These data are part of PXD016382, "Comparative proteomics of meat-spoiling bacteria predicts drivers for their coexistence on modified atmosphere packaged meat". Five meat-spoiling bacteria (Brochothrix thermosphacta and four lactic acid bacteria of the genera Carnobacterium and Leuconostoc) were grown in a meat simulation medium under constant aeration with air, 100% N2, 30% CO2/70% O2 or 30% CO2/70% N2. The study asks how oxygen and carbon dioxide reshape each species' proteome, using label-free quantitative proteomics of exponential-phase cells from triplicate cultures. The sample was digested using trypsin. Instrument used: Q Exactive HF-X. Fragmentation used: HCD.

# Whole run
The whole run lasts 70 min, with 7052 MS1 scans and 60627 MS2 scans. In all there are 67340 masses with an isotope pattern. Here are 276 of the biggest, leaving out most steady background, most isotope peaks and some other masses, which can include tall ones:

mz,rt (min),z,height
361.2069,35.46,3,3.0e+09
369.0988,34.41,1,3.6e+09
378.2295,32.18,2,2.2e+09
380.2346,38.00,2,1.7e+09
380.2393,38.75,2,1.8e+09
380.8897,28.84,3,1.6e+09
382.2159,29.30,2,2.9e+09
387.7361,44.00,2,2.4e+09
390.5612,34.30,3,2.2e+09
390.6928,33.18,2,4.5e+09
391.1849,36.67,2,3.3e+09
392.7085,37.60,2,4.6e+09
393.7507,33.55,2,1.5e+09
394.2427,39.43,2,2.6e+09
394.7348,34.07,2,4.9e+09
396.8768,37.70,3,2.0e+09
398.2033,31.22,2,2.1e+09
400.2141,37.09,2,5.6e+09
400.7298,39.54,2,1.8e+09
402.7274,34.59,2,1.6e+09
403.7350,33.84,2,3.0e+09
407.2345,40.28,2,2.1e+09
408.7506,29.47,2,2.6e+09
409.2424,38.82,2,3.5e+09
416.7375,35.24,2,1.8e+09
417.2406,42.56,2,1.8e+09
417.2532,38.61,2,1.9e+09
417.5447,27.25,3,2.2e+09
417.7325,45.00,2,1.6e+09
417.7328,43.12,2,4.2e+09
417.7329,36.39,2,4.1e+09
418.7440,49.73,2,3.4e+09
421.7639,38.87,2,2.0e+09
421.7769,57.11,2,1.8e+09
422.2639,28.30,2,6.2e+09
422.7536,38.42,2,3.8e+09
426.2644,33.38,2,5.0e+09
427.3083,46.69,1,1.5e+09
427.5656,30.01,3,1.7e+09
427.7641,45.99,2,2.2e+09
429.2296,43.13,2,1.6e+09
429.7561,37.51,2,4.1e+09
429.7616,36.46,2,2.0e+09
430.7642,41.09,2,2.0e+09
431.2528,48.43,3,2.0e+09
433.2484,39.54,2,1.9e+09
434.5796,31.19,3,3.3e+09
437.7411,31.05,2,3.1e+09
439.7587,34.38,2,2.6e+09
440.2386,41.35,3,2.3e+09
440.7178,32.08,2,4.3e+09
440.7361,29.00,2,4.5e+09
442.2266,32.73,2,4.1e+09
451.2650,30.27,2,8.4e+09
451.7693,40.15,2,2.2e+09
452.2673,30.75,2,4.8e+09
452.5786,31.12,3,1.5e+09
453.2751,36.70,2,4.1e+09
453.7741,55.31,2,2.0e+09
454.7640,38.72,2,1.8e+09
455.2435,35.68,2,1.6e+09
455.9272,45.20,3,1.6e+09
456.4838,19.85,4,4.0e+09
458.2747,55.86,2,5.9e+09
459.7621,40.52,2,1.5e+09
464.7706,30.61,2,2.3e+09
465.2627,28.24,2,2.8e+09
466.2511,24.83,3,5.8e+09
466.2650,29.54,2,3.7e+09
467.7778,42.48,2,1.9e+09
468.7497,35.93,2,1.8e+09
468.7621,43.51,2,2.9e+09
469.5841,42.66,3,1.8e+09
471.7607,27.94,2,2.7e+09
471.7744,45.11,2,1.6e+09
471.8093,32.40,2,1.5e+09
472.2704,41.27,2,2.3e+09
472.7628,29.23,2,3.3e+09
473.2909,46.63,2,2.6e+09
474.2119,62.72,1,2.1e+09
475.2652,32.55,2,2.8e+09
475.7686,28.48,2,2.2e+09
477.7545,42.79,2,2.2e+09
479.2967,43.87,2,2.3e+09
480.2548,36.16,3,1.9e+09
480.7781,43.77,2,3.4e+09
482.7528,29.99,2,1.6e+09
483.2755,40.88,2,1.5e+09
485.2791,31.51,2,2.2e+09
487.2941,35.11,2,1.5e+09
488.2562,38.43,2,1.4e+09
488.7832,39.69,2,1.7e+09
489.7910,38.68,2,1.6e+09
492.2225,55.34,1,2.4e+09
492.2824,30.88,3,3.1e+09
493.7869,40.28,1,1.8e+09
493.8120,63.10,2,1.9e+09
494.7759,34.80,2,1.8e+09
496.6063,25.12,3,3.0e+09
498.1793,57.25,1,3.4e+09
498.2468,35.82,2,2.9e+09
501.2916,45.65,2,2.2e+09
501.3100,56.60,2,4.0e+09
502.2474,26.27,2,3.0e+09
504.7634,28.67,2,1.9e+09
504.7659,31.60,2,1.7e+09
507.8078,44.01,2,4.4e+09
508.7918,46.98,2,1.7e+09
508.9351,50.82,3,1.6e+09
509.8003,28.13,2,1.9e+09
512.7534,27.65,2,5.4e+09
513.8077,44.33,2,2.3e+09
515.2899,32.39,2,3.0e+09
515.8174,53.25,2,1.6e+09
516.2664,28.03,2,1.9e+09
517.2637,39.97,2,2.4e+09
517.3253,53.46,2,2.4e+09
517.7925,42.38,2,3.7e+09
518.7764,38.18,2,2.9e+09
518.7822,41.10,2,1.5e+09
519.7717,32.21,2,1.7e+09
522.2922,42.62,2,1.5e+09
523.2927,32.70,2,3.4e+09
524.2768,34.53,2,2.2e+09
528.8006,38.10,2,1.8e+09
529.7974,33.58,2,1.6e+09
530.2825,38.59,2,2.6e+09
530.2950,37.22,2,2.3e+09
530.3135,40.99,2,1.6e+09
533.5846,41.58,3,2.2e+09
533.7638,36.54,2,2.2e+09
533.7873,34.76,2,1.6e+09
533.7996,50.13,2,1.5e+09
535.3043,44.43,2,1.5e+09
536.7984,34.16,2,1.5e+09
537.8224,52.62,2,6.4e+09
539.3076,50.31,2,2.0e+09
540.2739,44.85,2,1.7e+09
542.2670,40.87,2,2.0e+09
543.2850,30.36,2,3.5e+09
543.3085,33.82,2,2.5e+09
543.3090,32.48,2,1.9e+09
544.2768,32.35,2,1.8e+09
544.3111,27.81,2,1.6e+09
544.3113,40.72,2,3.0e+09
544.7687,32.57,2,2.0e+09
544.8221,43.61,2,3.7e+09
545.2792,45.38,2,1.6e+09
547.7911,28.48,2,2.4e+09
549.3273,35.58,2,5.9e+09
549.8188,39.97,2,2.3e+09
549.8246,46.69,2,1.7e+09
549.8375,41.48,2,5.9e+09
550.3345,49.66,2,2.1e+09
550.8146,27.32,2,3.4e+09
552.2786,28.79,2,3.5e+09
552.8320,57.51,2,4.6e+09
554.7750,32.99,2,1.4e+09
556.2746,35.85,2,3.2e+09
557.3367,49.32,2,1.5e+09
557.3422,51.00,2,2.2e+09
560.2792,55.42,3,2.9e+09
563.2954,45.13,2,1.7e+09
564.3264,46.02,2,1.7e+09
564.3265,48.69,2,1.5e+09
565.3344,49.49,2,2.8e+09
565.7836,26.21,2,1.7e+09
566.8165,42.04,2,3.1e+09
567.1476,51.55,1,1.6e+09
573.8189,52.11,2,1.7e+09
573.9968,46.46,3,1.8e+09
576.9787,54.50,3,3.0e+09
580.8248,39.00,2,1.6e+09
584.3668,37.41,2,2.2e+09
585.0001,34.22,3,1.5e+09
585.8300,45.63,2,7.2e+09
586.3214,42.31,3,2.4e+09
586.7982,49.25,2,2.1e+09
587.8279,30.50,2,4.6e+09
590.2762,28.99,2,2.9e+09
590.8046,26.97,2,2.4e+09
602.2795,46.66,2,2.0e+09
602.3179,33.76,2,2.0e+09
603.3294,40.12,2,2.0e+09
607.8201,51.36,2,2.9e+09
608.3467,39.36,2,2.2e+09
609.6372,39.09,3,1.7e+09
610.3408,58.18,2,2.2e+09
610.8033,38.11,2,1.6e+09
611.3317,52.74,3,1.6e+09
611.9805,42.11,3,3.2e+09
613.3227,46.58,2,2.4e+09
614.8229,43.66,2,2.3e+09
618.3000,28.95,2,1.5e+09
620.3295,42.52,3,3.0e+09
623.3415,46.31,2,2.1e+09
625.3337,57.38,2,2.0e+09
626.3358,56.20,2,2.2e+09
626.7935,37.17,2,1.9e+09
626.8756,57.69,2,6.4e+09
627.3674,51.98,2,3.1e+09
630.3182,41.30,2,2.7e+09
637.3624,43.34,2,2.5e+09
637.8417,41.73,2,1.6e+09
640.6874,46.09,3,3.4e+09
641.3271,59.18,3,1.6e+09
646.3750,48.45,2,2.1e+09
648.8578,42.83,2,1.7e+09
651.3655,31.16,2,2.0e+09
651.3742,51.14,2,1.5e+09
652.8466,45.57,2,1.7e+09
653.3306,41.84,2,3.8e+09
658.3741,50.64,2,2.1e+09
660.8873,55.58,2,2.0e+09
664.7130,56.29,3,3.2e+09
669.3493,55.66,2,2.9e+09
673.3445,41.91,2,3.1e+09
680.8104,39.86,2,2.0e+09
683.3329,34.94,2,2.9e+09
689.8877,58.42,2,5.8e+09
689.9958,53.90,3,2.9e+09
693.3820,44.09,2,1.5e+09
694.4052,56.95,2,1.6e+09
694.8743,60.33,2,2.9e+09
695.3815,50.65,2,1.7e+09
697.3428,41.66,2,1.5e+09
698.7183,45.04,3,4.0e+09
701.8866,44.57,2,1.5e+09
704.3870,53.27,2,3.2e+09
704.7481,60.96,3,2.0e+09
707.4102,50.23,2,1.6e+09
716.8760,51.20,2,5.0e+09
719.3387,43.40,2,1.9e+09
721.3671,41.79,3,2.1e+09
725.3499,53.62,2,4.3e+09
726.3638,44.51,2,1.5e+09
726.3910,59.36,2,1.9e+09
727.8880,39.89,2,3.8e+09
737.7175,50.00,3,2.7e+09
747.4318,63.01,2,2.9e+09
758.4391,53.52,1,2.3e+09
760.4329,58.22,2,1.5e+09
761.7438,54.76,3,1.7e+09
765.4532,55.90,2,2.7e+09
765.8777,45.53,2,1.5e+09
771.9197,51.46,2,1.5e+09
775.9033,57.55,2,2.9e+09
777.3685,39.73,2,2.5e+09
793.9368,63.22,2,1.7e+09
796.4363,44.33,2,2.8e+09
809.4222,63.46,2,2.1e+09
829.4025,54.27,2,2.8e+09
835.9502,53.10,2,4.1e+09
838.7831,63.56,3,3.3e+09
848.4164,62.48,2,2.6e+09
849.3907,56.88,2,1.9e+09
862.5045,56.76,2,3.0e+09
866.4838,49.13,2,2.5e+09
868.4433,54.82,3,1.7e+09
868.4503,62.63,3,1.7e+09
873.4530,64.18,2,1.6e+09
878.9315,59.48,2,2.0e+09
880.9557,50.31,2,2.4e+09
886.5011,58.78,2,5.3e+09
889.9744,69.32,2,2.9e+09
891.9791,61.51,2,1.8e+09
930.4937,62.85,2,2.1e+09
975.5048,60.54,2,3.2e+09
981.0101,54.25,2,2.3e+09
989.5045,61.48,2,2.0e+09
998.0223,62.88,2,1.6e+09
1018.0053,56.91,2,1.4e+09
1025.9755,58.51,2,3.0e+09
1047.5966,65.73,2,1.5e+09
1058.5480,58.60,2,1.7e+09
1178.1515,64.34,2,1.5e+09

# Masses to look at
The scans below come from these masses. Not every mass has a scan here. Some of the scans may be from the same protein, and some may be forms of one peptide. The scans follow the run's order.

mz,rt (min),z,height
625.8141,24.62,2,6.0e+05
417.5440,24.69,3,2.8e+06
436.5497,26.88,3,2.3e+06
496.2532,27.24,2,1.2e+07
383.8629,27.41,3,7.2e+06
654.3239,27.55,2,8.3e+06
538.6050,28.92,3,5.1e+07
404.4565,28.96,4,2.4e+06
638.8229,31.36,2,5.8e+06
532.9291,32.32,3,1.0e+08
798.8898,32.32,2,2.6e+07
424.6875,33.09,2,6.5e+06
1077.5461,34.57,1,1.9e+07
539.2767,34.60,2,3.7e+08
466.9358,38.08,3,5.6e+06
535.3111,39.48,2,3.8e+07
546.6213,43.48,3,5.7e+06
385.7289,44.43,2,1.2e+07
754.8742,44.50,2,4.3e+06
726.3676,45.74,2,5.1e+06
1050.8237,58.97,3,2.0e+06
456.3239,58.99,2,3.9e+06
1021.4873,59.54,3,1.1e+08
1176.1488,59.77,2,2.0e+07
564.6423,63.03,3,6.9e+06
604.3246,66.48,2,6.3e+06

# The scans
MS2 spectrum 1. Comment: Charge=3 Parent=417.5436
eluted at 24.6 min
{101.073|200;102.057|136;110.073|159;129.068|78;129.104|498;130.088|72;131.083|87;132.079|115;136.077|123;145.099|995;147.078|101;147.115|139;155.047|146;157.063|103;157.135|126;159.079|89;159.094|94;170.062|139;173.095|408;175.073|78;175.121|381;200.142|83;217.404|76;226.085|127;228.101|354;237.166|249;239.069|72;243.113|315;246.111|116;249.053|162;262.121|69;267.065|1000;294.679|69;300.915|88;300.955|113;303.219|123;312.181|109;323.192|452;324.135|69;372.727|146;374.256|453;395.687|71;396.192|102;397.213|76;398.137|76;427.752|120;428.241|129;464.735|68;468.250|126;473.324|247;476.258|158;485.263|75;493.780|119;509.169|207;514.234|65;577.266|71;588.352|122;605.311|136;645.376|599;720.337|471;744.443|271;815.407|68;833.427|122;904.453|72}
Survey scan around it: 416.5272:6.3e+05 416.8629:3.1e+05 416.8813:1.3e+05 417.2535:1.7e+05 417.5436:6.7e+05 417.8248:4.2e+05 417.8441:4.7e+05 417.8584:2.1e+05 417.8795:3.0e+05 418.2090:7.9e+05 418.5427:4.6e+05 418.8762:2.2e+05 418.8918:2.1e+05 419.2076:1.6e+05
Peak assignments:
- y1, 147.12
- y3, 397.21
- y4, 468.25
- y5, 605.31
- y6, 720.34
- y7, 833.43
- y8, 904.45
- b2, 173.10
- y1-H2O, 129.10
- y1-NH3, 130.09
- y7-H2O, 815.41
- a2, 145.10
- ASS-H2O internal, 228.10
- ASS internal, 246.11
- DHA internal, 324.14
- immonium H, 110.07
- immonium Y, 136.08
Proposed peptide: TASSAIDHAYSK [99%]

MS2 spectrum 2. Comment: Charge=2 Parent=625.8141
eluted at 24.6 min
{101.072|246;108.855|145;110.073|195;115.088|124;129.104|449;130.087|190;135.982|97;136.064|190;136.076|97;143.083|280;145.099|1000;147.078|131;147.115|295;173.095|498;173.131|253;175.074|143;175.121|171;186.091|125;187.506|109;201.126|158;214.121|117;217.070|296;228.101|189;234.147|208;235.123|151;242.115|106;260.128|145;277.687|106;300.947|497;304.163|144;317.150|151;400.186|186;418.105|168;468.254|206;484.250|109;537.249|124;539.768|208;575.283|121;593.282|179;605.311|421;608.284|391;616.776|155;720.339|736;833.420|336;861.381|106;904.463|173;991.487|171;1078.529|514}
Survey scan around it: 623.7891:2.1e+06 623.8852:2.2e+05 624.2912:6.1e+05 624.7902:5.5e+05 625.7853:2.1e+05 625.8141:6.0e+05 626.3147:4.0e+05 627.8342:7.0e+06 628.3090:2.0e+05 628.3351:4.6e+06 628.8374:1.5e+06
Same neutral mass as scan 1, at another charge and at about the same time. Shared peaks include that scan's b2, y1, y4, y5, y6, y7 and y8.
Peak assignments:
- y1, 147.12
- y2, 234.15
- y4, 468.25
- y5, 605.31
- y6, 720.34
- y7, 833.42
- y8, 904.46
- y9, 991.49
- y10, 1078.53
- y10^2, 539.77
- y11^2, 575.28
- b2, 173.10
- b3, 260.13
- y1-H2O, 129.10
- y1-NH3, 130.09
- b3-H2O, 242.12
- b5-H2O, 400.19
- a2, 145.10
- SS-CO internal, 147.08
- SS internal, 175.07
- ASSA internal, 317.15
- immonium H, 110.07
- immonium Y, 136.08
Proposed peptide: TASSAIDHAYSK [99%]

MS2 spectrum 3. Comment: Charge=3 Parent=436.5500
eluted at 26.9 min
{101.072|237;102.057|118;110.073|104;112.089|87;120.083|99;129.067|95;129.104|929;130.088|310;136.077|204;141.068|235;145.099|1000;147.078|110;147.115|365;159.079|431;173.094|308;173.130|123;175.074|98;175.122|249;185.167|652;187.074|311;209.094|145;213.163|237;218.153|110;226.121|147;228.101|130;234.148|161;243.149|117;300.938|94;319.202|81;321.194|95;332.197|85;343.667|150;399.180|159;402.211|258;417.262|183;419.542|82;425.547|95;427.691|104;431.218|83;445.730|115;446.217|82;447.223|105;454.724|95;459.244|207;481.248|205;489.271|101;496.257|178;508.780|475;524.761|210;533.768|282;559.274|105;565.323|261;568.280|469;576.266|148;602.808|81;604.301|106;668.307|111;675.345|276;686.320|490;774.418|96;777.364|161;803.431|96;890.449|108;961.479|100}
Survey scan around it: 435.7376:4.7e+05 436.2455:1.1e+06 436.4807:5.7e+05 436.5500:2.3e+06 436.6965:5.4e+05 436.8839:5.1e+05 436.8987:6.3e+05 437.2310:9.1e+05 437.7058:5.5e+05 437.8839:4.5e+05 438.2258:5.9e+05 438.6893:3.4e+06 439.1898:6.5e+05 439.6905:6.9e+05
Against scan 2, the neutral mass is about 57.01 Da heavier. The peaks in common include scan 2's b2, y1 and y2. Moved by the same mass, divided by the ion's charge: scan 2's y6 to 777.36, y7 to 890.45, y8 to 961.48, y10^2 to 568.28.
Peak assignments:
- y1, 147.12
- y2, 234.15
- y6, 777.36
- y7, 890.45
- y7^2, 445.73
- y8, 961.48
- y8^2, 481.25
- y9^2, 524.76
- y10^2, 568.28
- b2, 173.09
- y1-H2O, 129.10
- y1-NH3, 130.09
- y10-H2O^2, 559.27
- a2, 145.10
- immonium H, 110.07
- immonium Y, 136.08
Proposed peptide: TASSAIDH(+57.02)AYSK [65%]; else TASSAID(+57.02)HAYSK [5%]

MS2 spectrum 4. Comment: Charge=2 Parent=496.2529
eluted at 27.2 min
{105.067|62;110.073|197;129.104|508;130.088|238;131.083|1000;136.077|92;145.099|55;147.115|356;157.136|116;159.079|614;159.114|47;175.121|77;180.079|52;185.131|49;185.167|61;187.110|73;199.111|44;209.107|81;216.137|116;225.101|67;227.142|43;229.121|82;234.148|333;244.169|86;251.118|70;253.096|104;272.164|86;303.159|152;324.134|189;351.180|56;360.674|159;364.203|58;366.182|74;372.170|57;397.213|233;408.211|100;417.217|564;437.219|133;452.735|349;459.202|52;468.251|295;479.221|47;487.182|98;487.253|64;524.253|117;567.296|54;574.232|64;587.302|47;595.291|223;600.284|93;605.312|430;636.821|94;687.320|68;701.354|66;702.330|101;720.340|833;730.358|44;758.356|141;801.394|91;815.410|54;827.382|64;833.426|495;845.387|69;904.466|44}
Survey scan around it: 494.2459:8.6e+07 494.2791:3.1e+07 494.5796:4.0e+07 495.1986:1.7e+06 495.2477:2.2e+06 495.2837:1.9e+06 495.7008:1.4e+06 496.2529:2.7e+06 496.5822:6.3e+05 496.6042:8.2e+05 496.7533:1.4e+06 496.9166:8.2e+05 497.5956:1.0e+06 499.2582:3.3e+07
Compared with scan 1, this peptide measures about 259.12 Da lighter. Recurring here: scan 1's y1, y3, y4, y5, y6, y7 and y8.
Peak assignments:
- y1, 147.12
- y2, 234.15
- y3, 397.21
- y4, 468.25
- y5, 605.31
- y5^2, 303.16
- y6, 720.34
- y6^2, 360.67
- y7, 833.43
- y7^2, 417.22
- y8, 904.47
- y8^2, 452.74
- b2, 159.08
- b3, 272.16
- b5, 524.25
- b6, 595.29
- b7, 758.36
- b8, 845.39
- y1-H2O, 129.10
- y1-NH3, 130.09
- y2-H2O, 216.14
- y5-H2O, 587.30
- y6-H2O, 702.33
- y7-H2O, 815.41
- y7-H2O^2, 408.21
- b8-H2O, 827.38
- a2, 131.08
- a3, 244.17
- a6, 567.30
- a7, 730.36
- AI-CO internal, 157.14
- AI internal, 185.13
- HA internal, 209.11
- DH-CO internal, 225.10
- ID internal, 229.12
- DH internal, 253.10
- DHA internal, 324.13
- IDH internal, 366.18
- HAY internal, 372.17
- AIDH internal, 437.22
- HAYS internal, 459.20
- immonium H, 110.07
- immonium Y, 136.08
Proposed peptide: SAIDHAYSK [99%]

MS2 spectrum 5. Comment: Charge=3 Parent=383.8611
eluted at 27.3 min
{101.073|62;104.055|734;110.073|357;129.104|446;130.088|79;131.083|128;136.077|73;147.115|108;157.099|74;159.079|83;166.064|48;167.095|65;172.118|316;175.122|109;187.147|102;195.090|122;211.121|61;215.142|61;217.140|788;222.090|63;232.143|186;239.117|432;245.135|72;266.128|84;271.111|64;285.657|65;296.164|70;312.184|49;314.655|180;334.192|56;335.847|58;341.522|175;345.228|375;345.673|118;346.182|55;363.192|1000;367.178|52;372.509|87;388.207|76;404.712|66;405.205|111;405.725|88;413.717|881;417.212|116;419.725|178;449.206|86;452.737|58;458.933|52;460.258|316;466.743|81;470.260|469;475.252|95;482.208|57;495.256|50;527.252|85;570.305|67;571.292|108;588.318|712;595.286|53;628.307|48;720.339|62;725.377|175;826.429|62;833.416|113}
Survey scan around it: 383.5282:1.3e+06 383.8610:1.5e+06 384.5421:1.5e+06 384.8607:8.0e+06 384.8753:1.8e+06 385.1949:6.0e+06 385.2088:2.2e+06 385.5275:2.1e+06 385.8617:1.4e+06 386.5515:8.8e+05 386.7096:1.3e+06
Compared with scan 1, this peptide measures about 101.05 Da lighter. Recurring here: that scan's y1, y6 and y7.
Peak assignments:
- y1, 147.12
- y6, 720.34
- y7, 833.42
- y7^2, 417.21
- y8^2, 452.74
- b2, 159.08
- y1-H2O, 129.10
- y1-NH3, 130.09
- b6-H2O, 527.25
- a2, 131.08
- immonium H, 110.07
- immonium Y, 136.08
Proposed peptide: ASSAIDHAYSK [65%]

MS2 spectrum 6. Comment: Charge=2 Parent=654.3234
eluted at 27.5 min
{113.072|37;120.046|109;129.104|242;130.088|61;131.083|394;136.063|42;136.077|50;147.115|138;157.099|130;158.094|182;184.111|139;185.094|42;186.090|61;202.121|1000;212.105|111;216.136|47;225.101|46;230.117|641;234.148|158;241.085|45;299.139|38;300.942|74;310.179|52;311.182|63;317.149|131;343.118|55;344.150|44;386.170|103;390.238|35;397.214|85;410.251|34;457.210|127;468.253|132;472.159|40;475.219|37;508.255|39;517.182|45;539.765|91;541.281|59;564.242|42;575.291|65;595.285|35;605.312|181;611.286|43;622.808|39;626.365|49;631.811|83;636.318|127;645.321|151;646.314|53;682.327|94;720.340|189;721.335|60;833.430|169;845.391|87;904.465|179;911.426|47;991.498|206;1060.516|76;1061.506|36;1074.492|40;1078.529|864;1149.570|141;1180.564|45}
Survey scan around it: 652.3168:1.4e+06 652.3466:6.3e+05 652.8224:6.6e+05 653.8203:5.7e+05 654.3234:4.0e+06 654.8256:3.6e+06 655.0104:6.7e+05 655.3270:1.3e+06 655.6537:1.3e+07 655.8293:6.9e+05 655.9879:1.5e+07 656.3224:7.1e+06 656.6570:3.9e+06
Compared with scan 2, the neutral mass is about 57.02 Da heavier. Shared peaks include that scan's y5, y6, y7, y8, y9, y10, y10^2 and y11^2. Moved by the same mass: that scan's b2 to 230.12, b3 to 317.15.
Peak assignments:
- y1, 147.12
- y2, 234.15
- y3, 397.21
- y4, 468.25
- y5, 605.31
- y6, 720.34
- y7, 833.43
- y8, 904.47
- y9, 991.50
- y10, 1078.53
- y10^2, 539.77
- y11, 1149.57
- y11^2, 575.29
- b2, 230.12
- b3, 317.15
- b5, 475.22
- b9, 911.43
- b10, 1074.49
- y1-H2O, 129.10
- y1-NH3, 130.09
- y2-H2O, 216.14
- y10-H2O, 1060.52
- y10-NH3, 1061.51
- b2-H2O, 212.11
- b3-H2O, 299.14
- b4-H2O, 386.17
- b5-H2O, 457.21
- a1, 131.08
- a2, 202.12
- p-H2O^2, 645.32
- immonium Y, 136.08
Proposed peptide: (+57.02)-TASSAIDHAYSK [60%]

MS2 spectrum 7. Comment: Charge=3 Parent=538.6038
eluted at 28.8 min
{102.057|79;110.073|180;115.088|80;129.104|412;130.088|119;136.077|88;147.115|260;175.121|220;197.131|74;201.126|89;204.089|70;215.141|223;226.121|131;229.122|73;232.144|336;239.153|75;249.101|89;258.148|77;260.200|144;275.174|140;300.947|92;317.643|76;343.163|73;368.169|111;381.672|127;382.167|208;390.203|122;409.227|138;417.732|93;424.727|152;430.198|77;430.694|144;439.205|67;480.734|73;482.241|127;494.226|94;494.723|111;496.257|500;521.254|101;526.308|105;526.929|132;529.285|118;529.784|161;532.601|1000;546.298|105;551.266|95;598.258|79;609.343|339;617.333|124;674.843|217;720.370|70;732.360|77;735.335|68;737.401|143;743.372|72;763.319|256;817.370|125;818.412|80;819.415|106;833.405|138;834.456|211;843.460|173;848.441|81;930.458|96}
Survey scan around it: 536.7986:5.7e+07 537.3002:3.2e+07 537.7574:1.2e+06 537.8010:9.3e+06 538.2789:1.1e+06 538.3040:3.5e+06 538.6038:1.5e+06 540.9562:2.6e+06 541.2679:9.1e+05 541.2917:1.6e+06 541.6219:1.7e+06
Peak assignments:
- y1, 175.12
- y3, 409.23
- y4, 496.26
- y5, 609.34
- y6, 737.40
- y7, 834.46
- y7^2, 417.73
- y10^2, 617.33
- y11^2, 674.84
- y12^2, 743.37
- b7^2, 439.21
- y6-NH3, 720.37
- b2-NH3, 249.10
- b5-NH3^2, 317.64
- b6-NH3, 763.32
- b6-H2O^2, 381.67
- b6-NH3^2, 382.17
- b7-H2O^2, 430.20
- b7-NH3^2, 430.69
- b8-H2O^2, 494.23
- b8-NH3^2, 494.72
- b9-NH3^2, 551.27
- p-H2O^3, 532.60
- LS internal, 201.13
- PQ internal, 226.12
- immonium E, 102.06
- immonium H, 110.07
- immonium Y, 136.08
Proposed peptide: QHDRNEPQLSAYR [99%]

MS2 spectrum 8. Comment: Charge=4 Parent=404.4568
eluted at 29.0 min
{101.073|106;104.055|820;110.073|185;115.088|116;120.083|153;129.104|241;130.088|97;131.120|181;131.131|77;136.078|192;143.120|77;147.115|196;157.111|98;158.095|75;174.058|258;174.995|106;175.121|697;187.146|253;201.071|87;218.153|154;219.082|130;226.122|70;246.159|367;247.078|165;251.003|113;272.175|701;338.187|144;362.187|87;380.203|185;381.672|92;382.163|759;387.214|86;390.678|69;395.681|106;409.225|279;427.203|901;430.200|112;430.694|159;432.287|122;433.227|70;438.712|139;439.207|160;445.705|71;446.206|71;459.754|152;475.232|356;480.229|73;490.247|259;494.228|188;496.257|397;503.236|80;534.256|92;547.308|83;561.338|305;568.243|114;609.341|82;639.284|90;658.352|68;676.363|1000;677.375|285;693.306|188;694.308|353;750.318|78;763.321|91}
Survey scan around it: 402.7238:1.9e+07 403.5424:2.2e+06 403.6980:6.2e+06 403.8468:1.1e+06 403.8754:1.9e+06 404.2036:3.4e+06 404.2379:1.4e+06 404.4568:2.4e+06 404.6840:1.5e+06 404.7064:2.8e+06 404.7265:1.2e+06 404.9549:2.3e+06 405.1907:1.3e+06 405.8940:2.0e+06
Peak assignments:
- y1, 175.12
- y2, 338.19
- y3, 409.23
- y4, 496.26
- y5, 609.34
- b6^2, 390.68
- b7^2, 439.21
- b8^2, 503.24
- y1-H2O, 157.11
- y1-NH3, 158.10
- b6-NH3, 763.32
- b6-H2O^2, 381.67
- b6-NH3^2, 382.16
- b7-H2O^2, 430.20
- b7-NH3^2, 430.69
- b8-H2O^2, 494.23
- a1, 101.07
- immonium H, 110.07
- immonium Y, 136.08
Proposed peptide: QHDRNEPQLSAYR picked at isotope +1 [99%]

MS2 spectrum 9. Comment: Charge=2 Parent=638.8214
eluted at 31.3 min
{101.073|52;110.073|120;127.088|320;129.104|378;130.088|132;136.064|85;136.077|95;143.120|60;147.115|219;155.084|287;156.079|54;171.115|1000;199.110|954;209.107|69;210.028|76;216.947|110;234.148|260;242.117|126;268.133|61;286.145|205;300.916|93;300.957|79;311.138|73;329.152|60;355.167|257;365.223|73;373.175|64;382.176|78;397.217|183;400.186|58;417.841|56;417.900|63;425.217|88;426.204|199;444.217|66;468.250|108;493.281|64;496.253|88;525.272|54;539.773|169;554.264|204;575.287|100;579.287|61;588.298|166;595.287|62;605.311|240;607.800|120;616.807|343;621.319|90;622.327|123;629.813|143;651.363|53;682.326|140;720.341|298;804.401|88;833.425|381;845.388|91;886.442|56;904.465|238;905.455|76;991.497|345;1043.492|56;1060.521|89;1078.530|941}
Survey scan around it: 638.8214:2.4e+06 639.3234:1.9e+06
Relative to scan 2, the neutral mass is about 26.01 Da heavier. Recurring here: scan 2's y5, y6, y7, y8, y9, y10, y10^2 and y11^2. Shifted by that mass: scan 2's b2 to 199.11, b3 to 286.15.
Peak assignments:
- y1, 147.12
- y2, 234.15
- y3, 397.22
- y4, 468.25
- y5, 605.31
- y6, 720.34
- y7, 833.43
- y8, 904.47
- y9, 991.50
- y9^2, 496.25
- y10, 1078.53
- y10^2, 539.77
- y11^2, 575.29
- b2, 199.11
- b3, 286.15
- b4, 373.18
- b5, 444.22
- b10, 1043.49
- y1-H2O, 129.10
- y1-NH3, 130.09
- y10-H2O, 1060.52
- b3-H2O, 268.13
- b4-H2O, 355.17
- b5-H2O, 426.20
- a2, 171.12
- p-H2O^2, 629.81
- HA internal, 209.11
- immonium H, 110.07
- immonium Y, 136.08
Proposed peptide: (+26.02)-TASSAIDHAYSK [65%]

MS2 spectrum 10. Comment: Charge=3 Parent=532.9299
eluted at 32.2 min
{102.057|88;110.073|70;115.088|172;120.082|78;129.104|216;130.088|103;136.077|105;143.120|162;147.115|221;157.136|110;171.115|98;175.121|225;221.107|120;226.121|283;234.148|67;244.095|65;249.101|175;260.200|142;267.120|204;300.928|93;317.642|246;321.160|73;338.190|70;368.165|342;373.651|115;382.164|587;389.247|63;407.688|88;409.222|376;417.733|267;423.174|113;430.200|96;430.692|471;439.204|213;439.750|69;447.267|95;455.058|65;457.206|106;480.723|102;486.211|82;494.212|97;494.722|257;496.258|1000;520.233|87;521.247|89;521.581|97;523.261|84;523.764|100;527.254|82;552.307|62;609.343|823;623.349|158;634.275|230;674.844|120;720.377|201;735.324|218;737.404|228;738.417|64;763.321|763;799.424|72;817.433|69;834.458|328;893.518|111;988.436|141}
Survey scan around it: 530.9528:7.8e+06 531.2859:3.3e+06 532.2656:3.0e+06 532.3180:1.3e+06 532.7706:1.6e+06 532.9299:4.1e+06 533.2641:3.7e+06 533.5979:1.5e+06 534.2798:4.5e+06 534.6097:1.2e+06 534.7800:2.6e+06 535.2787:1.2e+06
Against scan 7, this peptide measures about 17.02 Da lighter. Shared peaks include that scan's y1, y3, y4, y5, y6, y7, y7^2 and y11^2. Moved by the same mass, divided by the ion's charge: scan 7's b7^2 to 430.69.
Peak assignments:
- y1, 175.12
- y2, 338.19
- y3, 409.22
- y4, 496.26
- y5, 609.34
- y6, 737.40
- y7, 834.46
- y7^2, 417.73
- y11^2, 674.84
- b2, 249.10
- b4, 520.23
- b5, 634.28
- b5^2, 317.64
- b6, 763.32
- b6^2, 382.16
- b7^2, 430.69
- b8, 988.44
- b8^2, 494.72
- y2-NH3, 321.16
- y6-NH3, 720.38
- y7-NH3, 817.43
- b6-NH3^2, 373.65
- b8-NH3^2, 486.21
- a2, 221.11
- a6, 735.32
- p-NH3^3, 527.25
- PQ internal, 226.12
- NE internal, 244.10
- immonium E, 102.06
- immonium H, 110.07
- immonium Y, 136.08
Proposed peptide: (-17.03)-QHDRNEPQLSAYR [99%]

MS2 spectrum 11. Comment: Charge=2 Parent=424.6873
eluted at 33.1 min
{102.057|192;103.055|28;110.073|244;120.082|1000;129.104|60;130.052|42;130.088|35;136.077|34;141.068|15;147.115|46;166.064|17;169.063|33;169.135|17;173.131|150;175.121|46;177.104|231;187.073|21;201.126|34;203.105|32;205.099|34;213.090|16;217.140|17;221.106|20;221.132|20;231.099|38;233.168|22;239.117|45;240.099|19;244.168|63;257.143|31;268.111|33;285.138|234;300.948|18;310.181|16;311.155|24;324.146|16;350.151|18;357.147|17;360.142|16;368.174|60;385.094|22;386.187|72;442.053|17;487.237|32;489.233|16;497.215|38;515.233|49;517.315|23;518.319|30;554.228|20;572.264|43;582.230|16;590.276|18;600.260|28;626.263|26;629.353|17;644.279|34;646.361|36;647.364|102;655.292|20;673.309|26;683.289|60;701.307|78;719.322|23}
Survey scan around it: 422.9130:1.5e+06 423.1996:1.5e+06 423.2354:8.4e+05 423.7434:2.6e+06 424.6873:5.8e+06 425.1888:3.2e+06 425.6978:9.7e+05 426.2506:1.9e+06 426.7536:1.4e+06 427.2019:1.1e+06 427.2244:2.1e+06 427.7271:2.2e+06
Peak assignments: no assignments
Proposed peptide: not identified

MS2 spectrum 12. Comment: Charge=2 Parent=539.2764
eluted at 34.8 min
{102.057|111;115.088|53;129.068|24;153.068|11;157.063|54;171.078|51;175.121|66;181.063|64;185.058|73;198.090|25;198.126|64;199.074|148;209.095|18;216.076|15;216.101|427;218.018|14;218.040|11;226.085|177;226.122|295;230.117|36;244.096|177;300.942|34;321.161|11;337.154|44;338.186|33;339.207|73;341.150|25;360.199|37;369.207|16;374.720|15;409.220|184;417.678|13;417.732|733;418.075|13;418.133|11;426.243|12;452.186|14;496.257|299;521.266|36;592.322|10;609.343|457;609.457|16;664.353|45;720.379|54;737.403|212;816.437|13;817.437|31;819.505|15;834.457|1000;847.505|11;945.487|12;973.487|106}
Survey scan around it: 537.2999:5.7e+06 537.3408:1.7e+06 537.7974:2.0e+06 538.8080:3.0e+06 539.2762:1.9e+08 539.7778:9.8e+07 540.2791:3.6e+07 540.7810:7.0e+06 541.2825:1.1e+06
Against scan 7, this peptide measures about 536.25 Da lighter. Shared peaks include scan 7's y1, y3, y4, y5, y6, y7 and y7^2.
Peak assignments:
- y1, 175.12
- y2, 338.19
- y3, 409.22
- y4, 496.26
- y5, 609.34
- y6, 737.40
- y6^2, 369.21
- y7, 834.46
- y7^2, 417.73
- b2, 244.10
- b3, 341.15
- y2-NH3, 321.16
- y5-NH3, 592.32
- y6-NH3, 720.38
- y6-H2O^2, 360.20
- y7-NH3, 817.44
- y8-H2O, 945.49
- b2-H2O, 226.09
- b4-NH3, 452.19
- a2, 216.10
- PQ-CO internal, 198.13
- PQ internal, 226.12
- PQL internal, 339.21
- PQLS internal, 426.24
- immonium E, 102.06
Proposed peptide: NEPQLSAYR [99%]

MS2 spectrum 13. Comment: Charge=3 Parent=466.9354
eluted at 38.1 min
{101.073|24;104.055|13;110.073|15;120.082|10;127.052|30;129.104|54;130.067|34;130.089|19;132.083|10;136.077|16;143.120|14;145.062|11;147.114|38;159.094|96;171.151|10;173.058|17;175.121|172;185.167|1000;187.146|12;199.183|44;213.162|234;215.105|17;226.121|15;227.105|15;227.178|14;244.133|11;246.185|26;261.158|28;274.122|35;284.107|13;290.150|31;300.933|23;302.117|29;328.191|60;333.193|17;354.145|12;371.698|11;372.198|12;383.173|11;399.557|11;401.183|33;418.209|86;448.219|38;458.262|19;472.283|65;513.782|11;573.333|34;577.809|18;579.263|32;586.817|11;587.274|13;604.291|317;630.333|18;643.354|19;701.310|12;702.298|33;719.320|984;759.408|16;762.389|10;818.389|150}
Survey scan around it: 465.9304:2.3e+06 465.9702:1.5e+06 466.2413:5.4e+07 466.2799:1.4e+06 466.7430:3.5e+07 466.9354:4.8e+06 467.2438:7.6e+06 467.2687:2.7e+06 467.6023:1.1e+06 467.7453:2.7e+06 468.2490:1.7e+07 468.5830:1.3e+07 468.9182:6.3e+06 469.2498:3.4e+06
Peak assignments:
- y1, 147.11
- y2, 261.16
- y7^2, 458.26
- y9^2, 586.82
- y10^2, 643.35
- b2, 227.18
- y1-H2O, 129.10
- y1-NH3, 130.09
- y2-NH3, 244.13
- y8-H2O^2, 513.78
- y9-H2O^2, 577.81
- b7-NH3^2, 448.22
- a2, 199.18
- immonium Q, 101.07
- immonium H, 110.07
- immonium Y, 136.08
Proposed peptide: LLQEHQYLINK [90%]
Further peaks fit a co-eluting peptide: LVDWQDR (2+, m/z 466.24): y1 175.12, b2 213.16, y2 290.15, b3 328.19, y3 418.21, y4 604.29, y5 719.32, y6 818.39

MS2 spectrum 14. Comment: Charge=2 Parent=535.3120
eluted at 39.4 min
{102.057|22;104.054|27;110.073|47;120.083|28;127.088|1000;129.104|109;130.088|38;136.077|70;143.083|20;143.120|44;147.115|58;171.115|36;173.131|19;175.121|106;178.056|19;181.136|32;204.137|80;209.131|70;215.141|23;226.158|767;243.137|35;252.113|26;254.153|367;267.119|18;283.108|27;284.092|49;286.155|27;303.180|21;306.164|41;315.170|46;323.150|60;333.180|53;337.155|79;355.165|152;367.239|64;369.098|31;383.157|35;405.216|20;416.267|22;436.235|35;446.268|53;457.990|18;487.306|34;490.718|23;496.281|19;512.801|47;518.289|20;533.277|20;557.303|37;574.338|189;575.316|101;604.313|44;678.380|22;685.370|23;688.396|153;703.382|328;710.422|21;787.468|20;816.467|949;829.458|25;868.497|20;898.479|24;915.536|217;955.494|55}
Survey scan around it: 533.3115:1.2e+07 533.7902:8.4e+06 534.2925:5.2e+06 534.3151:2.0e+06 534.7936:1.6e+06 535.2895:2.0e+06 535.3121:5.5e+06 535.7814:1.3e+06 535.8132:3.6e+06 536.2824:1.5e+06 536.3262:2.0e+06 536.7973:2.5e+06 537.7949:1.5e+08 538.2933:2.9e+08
Peak assignments:
- y1, 175.12
- y2, 303.18
- y3, 416.27
- y4, 487.31
- y5, 574.34
- y6, 703.38
- y7, 816.47
- y8, 915.54
- b2, 254.15
- b3, 367.24
- b4, 496.28
- y2-NH3, 286.16
- y6-H2O, 685.37
- a1, 127.09
- a2, 226.16
- IE-CO internal, 215.14
- IE internal, 243.14
- immonium E, 102.06
Proposed peptide: (+57.02)-PVIESAIQR [85%]

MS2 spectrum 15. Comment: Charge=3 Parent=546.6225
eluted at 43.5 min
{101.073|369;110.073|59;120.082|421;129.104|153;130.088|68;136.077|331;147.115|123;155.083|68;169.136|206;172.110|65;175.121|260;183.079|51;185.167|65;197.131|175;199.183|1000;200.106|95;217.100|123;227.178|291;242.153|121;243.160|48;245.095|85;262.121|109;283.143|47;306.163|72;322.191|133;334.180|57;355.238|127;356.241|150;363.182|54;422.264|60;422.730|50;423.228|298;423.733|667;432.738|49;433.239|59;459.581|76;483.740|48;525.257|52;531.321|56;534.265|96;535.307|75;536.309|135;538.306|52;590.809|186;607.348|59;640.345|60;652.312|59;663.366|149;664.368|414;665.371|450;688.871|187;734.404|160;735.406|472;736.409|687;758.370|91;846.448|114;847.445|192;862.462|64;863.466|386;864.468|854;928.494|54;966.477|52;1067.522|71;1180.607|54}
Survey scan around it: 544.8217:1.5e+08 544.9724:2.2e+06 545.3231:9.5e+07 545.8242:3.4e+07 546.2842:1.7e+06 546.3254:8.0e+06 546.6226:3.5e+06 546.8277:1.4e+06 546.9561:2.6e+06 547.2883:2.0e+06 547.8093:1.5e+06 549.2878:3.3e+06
Peak assignments:
- y1, 175.12
- y5, 652.31
- y8, 966.48
- y8^2, 483.74
- y9, 1067.52
- y9^2, 534.27
- y10, 1180.61
- y10^2, 590.81
- y11^2, 640.35
- y12^2, 688.87
- y12^3, 459.58
- b2, 262.12
- y9-H2O^2, 525.26
- b2-NH3, 245.10
- immonium F, 120.08
Proposed peptide: FNPVLTADKTNFDR [99%]

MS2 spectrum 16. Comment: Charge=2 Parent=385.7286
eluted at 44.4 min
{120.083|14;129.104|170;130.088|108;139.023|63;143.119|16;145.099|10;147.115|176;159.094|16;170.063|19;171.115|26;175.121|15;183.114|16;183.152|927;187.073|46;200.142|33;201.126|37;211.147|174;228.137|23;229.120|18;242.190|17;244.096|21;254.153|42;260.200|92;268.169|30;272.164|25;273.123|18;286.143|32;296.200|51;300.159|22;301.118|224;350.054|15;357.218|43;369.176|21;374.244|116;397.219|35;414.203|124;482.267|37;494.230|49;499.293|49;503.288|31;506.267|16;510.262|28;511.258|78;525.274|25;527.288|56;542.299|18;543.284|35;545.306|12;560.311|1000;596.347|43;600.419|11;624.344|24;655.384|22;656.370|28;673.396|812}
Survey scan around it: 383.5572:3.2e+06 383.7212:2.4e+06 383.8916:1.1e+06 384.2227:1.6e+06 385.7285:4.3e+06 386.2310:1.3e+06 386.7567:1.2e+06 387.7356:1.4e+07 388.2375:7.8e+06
Peak assignments:
- y1, 147.12
- y2, 260.20
- b2, 187.07
- b3, 300.16
- b4, 414.20
- b5, 511.26
- b6, 624.34
- y1-H2O, 129.10
- y1-NH3, 130.09
- y2-H2O, 242.19
- b5-NH3, 494.23
- a3, 272.16
- a6, 596.35
Proposed peptide: EGLNPLK [35%]; else IGENPIK [25%]

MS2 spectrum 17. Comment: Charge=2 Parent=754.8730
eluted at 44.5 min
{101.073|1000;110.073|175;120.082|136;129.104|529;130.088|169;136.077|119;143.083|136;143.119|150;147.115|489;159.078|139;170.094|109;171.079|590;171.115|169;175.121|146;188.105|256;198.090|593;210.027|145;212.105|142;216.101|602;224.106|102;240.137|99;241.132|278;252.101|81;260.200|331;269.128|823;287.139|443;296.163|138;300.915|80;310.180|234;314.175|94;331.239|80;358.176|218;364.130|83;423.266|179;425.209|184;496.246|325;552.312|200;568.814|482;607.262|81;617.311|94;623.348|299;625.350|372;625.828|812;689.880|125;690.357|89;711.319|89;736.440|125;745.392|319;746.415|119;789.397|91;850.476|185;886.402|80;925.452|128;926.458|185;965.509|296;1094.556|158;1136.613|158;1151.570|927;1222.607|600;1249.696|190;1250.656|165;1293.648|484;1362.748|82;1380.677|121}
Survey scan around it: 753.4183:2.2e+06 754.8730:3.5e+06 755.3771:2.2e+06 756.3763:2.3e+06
Peak assignments:
- y1, 147.12
- y2, 310.18
- y3, 423.27
- y4, 552.31
- y5, 623.35
- y6, 736.44
- y7, 850.48
- y8, 965.51
- y9, 1094.56
- y10, 1151.57
- y11, 1222.61
- y12, 1293.65
- y13, 1380.68
- b2, 216.10
- b3, 287.14
- b4, 358.18
- b9, 886.40
- y1-H2O, 129.10
- y1-NH3, 130.09
- b2-H2O, 198.09
- b3-H2O, 269.13
- a1, 101.07
- a2, 188.11
- AA internal, 143.08
- SA internal, 159.08
- LAE-H2O internal, 296.16
- LAE internal, 314.18
- immonium Y, 136.08
Proposed peptide: (+57.02)-ASAAGEDNLAELYK [85%]

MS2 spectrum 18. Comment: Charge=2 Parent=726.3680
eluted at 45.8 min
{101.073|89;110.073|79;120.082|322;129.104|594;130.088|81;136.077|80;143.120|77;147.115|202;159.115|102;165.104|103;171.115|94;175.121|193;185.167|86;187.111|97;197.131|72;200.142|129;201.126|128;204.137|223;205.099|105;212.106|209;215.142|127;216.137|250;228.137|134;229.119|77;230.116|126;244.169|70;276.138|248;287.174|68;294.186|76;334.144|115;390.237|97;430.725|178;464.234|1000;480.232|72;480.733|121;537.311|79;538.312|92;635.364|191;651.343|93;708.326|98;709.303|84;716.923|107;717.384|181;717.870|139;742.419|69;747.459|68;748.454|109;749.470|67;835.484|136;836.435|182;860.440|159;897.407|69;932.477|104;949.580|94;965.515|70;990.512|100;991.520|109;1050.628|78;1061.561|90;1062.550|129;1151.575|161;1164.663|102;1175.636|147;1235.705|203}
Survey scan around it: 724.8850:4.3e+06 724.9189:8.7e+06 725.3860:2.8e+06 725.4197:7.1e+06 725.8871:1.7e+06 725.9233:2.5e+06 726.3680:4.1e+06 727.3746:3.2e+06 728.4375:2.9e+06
Peak assignments:
- y1, 147.12
- y10, 1151.58
- b3, 230.12
- y1-H2O, 129.10
- y1-NH3, 130.09
- b3-H2O, 212.11
- immonium Y, 136.08
Proposed peptide: ASAAGEDNLAELYK [60%]

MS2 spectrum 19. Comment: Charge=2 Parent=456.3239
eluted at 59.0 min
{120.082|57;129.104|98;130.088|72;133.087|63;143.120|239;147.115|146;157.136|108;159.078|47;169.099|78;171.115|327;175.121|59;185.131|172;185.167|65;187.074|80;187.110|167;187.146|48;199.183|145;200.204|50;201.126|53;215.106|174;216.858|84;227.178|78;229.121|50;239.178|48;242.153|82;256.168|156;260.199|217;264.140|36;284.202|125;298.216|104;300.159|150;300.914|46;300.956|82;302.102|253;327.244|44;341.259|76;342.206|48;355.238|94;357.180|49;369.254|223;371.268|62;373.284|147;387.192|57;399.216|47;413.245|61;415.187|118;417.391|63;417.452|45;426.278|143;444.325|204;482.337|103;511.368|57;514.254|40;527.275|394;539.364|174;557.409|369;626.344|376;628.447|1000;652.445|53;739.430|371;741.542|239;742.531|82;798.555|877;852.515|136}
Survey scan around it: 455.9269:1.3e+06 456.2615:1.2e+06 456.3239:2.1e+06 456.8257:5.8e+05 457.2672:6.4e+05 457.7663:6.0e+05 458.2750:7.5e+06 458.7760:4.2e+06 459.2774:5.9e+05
Peak assignments:
- y1, 147.12
- y2, 260.20
- y3, 373.28
- y4, 444.33
- y5, 557.41
- y6, 628.45
- y7, 741.54
- y7^2, 371.27
- y8, 798.56
- b2, 171.12
- b3, 284.20
- b4, 355.24
- b6, 539.36
- b7, 652.45
- y1-H2O, 129.10
- y1-NH3, 130.09
- a2, 143.12
- a4, 327.24
- a6, 511.37
- IA-CO internal, 157.14
- IA internal, 185.13
- LL-CO internal, 199.18
- LL internal, 227.18
- GIA internal, 242.15
- ALA internal, 256.17
- IAL internal, 298.22
- IALA internal, 369.25
Proposed peptide: LGIALALLK [90%]; else LGIALAIIK [5%]

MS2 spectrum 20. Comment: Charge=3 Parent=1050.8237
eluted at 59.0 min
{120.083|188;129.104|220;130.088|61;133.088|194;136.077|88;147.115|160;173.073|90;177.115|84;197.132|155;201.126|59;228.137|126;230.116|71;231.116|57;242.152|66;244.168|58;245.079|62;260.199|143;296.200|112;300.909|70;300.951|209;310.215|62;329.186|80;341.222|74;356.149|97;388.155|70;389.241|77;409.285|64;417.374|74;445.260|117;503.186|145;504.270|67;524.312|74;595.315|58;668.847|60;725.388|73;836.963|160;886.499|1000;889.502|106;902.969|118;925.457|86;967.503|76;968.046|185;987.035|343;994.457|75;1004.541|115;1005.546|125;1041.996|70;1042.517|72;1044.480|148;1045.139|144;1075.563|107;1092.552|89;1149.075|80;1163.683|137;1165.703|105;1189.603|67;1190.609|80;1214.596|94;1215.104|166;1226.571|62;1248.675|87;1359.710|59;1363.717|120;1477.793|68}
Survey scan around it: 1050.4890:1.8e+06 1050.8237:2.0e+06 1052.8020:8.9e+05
Peak assignments: no assignments
Proposed peptide: unidentified

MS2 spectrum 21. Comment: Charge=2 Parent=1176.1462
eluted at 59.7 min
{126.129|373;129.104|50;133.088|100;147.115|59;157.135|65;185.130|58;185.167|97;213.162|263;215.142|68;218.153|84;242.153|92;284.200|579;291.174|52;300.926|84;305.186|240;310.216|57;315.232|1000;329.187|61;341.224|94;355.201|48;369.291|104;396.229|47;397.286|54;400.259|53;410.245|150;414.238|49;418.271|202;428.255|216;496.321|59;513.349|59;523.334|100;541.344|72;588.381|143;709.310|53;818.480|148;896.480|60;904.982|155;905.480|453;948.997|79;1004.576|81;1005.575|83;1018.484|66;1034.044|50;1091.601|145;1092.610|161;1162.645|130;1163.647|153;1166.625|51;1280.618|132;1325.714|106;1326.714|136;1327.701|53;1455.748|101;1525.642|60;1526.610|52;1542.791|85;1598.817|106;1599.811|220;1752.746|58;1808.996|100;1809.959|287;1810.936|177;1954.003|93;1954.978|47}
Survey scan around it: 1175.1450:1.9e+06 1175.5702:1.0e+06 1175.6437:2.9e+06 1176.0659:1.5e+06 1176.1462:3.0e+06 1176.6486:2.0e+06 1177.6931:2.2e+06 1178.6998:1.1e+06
Peak assignments: no assignments
Proposed peptide: unidentified

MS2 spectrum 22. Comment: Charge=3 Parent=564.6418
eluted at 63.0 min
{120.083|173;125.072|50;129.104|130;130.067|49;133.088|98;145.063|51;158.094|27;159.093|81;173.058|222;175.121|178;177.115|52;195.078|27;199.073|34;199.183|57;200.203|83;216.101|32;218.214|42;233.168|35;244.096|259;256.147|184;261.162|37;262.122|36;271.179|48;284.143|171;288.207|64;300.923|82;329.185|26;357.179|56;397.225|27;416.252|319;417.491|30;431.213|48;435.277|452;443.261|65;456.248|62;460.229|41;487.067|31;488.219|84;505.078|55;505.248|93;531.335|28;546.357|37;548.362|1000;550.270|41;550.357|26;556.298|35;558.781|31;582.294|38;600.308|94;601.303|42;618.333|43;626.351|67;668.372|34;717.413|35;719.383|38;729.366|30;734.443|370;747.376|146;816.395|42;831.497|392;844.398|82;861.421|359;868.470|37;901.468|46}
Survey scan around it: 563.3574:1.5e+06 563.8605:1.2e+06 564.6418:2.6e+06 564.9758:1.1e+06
Peak assignments:
- y1, 175.12
- y2, 288.21
- y3, 435.28
- y4, 548.36
- y5, 734.44
- y6, 831.50
- y6^2, 416.25
- y10^2, 668.37
- b2, 173.06
- b3, 244.10
- b4, 357.18
- b6, 600.31
- b7, 747.38
- b8, 861.42
- b8^2, 431.21
- y1-NH3, 158.09
- y2-NH3, 271.18
- y4-NH3, 531.34
- y5-NH3, 717.41
- b6-H2O, 582.29
- b7-H2O, 729.37
- b8-NH3, 844.40
- a2, 145.06
- a3, 216.10
- a4, 329.19
- a7, 719.38
- LF-CO internal, 233.17
- PW-CO internal, 256.15
- LF internal, 261.16
- FN internal, 262.12
- PW internal, 284.14
- KDFN internal, 505.25
- immonium F, 120.08
- immonium W, 159.09
Proposed peptide: DGAIKDFNPWLFLR [99%]

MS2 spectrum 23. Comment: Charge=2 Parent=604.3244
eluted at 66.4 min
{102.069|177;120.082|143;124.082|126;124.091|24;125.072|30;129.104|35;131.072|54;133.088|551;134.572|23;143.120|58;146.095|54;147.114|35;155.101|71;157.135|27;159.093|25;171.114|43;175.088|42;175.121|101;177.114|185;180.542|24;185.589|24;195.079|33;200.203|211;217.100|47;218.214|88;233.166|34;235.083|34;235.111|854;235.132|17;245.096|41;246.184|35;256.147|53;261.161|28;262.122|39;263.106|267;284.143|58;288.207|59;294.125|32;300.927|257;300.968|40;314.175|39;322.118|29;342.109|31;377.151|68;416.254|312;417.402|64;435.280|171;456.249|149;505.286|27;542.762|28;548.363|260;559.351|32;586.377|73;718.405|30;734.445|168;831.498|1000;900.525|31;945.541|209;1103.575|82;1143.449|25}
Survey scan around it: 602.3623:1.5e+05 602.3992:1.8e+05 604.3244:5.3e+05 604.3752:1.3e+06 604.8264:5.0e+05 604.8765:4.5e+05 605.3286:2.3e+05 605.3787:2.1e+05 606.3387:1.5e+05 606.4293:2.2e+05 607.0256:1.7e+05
Compared with scan 22, this peptide measures about 484.27 Da lighter. Shared peaks include scan 22's y1, y2, y3, y4, y5, y6 and y6^2. Moved by the same mass: that scan's b7 to 263.11 (b2 here), b8 to 377.15 (b3 here).
Peak assignments:
- y1, 175.12
- y2, 288.21
- y3, 435.28
- y4, 548.36
- y5, 734.45
- y6, 831.50
- y6^2, 416.25
- y7, 945.54
- b2, 263.11
- b3, 377.15
- b2-H2O, 245.10
- a2, 235.11
- LF-CO internal, 233.17
- PW-CO internal, 256.15
- LF internal, 261.16
- FN internal, 262.12
- PW internal, 284.14
- immonium F, 120.08
- immonium W, 159.09
Proposed peptide: DFNPWLFLR [99%]

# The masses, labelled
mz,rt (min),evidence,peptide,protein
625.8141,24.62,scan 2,TASSAIDHAYSK,rpsT
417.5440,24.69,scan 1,TASSAIDHAYSK,rpsT
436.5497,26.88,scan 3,TASSAIDH(+57.02)AYSK (uncertain),"rpsT, if the peptide is right"
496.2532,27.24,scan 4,SAIDHAYSK,rpsT
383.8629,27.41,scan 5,ASSAIDHAYSK (uncertain),"rpsT, if the peptide is right"
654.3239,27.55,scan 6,(+57.02)-TASSAIDHAYSK (uncertain),"rpsT, if the peptide is right"
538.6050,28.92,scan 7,QHDRNEPQLSAYR,rpsT
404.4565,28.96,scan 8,QHDRNEPQLSAYR picked at isotope +1,rpsT
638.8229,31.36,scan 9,(+26.02)-TASSAIDHAYSK (uncertain),"rpsT, if the peptide is right"
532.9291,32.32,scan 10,(-17.03)-QHDRNEPQLSAYR,rpsT
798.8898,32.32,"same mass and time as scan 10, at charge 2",(-17.03)-QHDRNEPQLSAYR,rpsT
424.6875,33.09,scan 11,unassigned,-
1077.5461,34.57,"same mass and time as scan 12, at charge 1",NEPQLSAYR,rpsT
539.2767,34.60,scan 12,NEPQLSAYR,rpsT
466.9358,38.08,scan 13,LLQEHQYLINK,ABC transporter ATP-binding protein (A0A9Q3XVJ9)
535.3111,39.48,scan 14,(+57.02)-PVIESAIQR,rpsT
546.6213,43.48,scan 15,FNPVLTADKTNFDR,Two-component system regulatory protein YycI (A0AB35G157)
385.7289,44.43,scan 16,EGLNPLK (only a guess),-
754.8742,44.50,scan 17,(+57.02)-ASAAGEDNLAELYK,rpsT
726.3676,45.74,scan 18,ASAAGEDNLAELYK (uncertain),"rpsT, if the peptide is right"
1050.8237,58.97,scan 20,unassigned,-
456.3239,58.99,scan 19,LGIALALLK,ABC transporter ATP-binding protein (A0A9Q3XVJ9)
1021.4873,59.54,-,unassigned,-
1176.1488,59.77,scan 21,unassigned,-
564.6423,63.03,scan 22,DGAIKDFNPWLFLR,dltB
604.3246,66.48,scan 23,DFNPWLFLR,dltB

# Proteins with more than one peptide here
- Scans 1, 2, 4, 7, 8, 10, 12, 14 and 17: 6 peptides of Small ribosomal subunit protein bS20 (rpsT, A0AB35G214). These scans cover residues 2-10, 17-29 and 38-63 of its 83 residues. Scans 3, 5, 6, 9 and 18 may belong here too.
- Scans 13 and 19: 2 peptides of ABC transporter ATP-binding protein (KIJ12_05870, A0A9Q3XVJ9). These scans cover residues 142-150 and 240-250 of its 301 residues.
- Scans 22 and 23: 2 peptides of Teichoic acid D-alanyltransferase (dltB, A0AB35FYF0). These scans cover residues 137-150 of its 401 residues.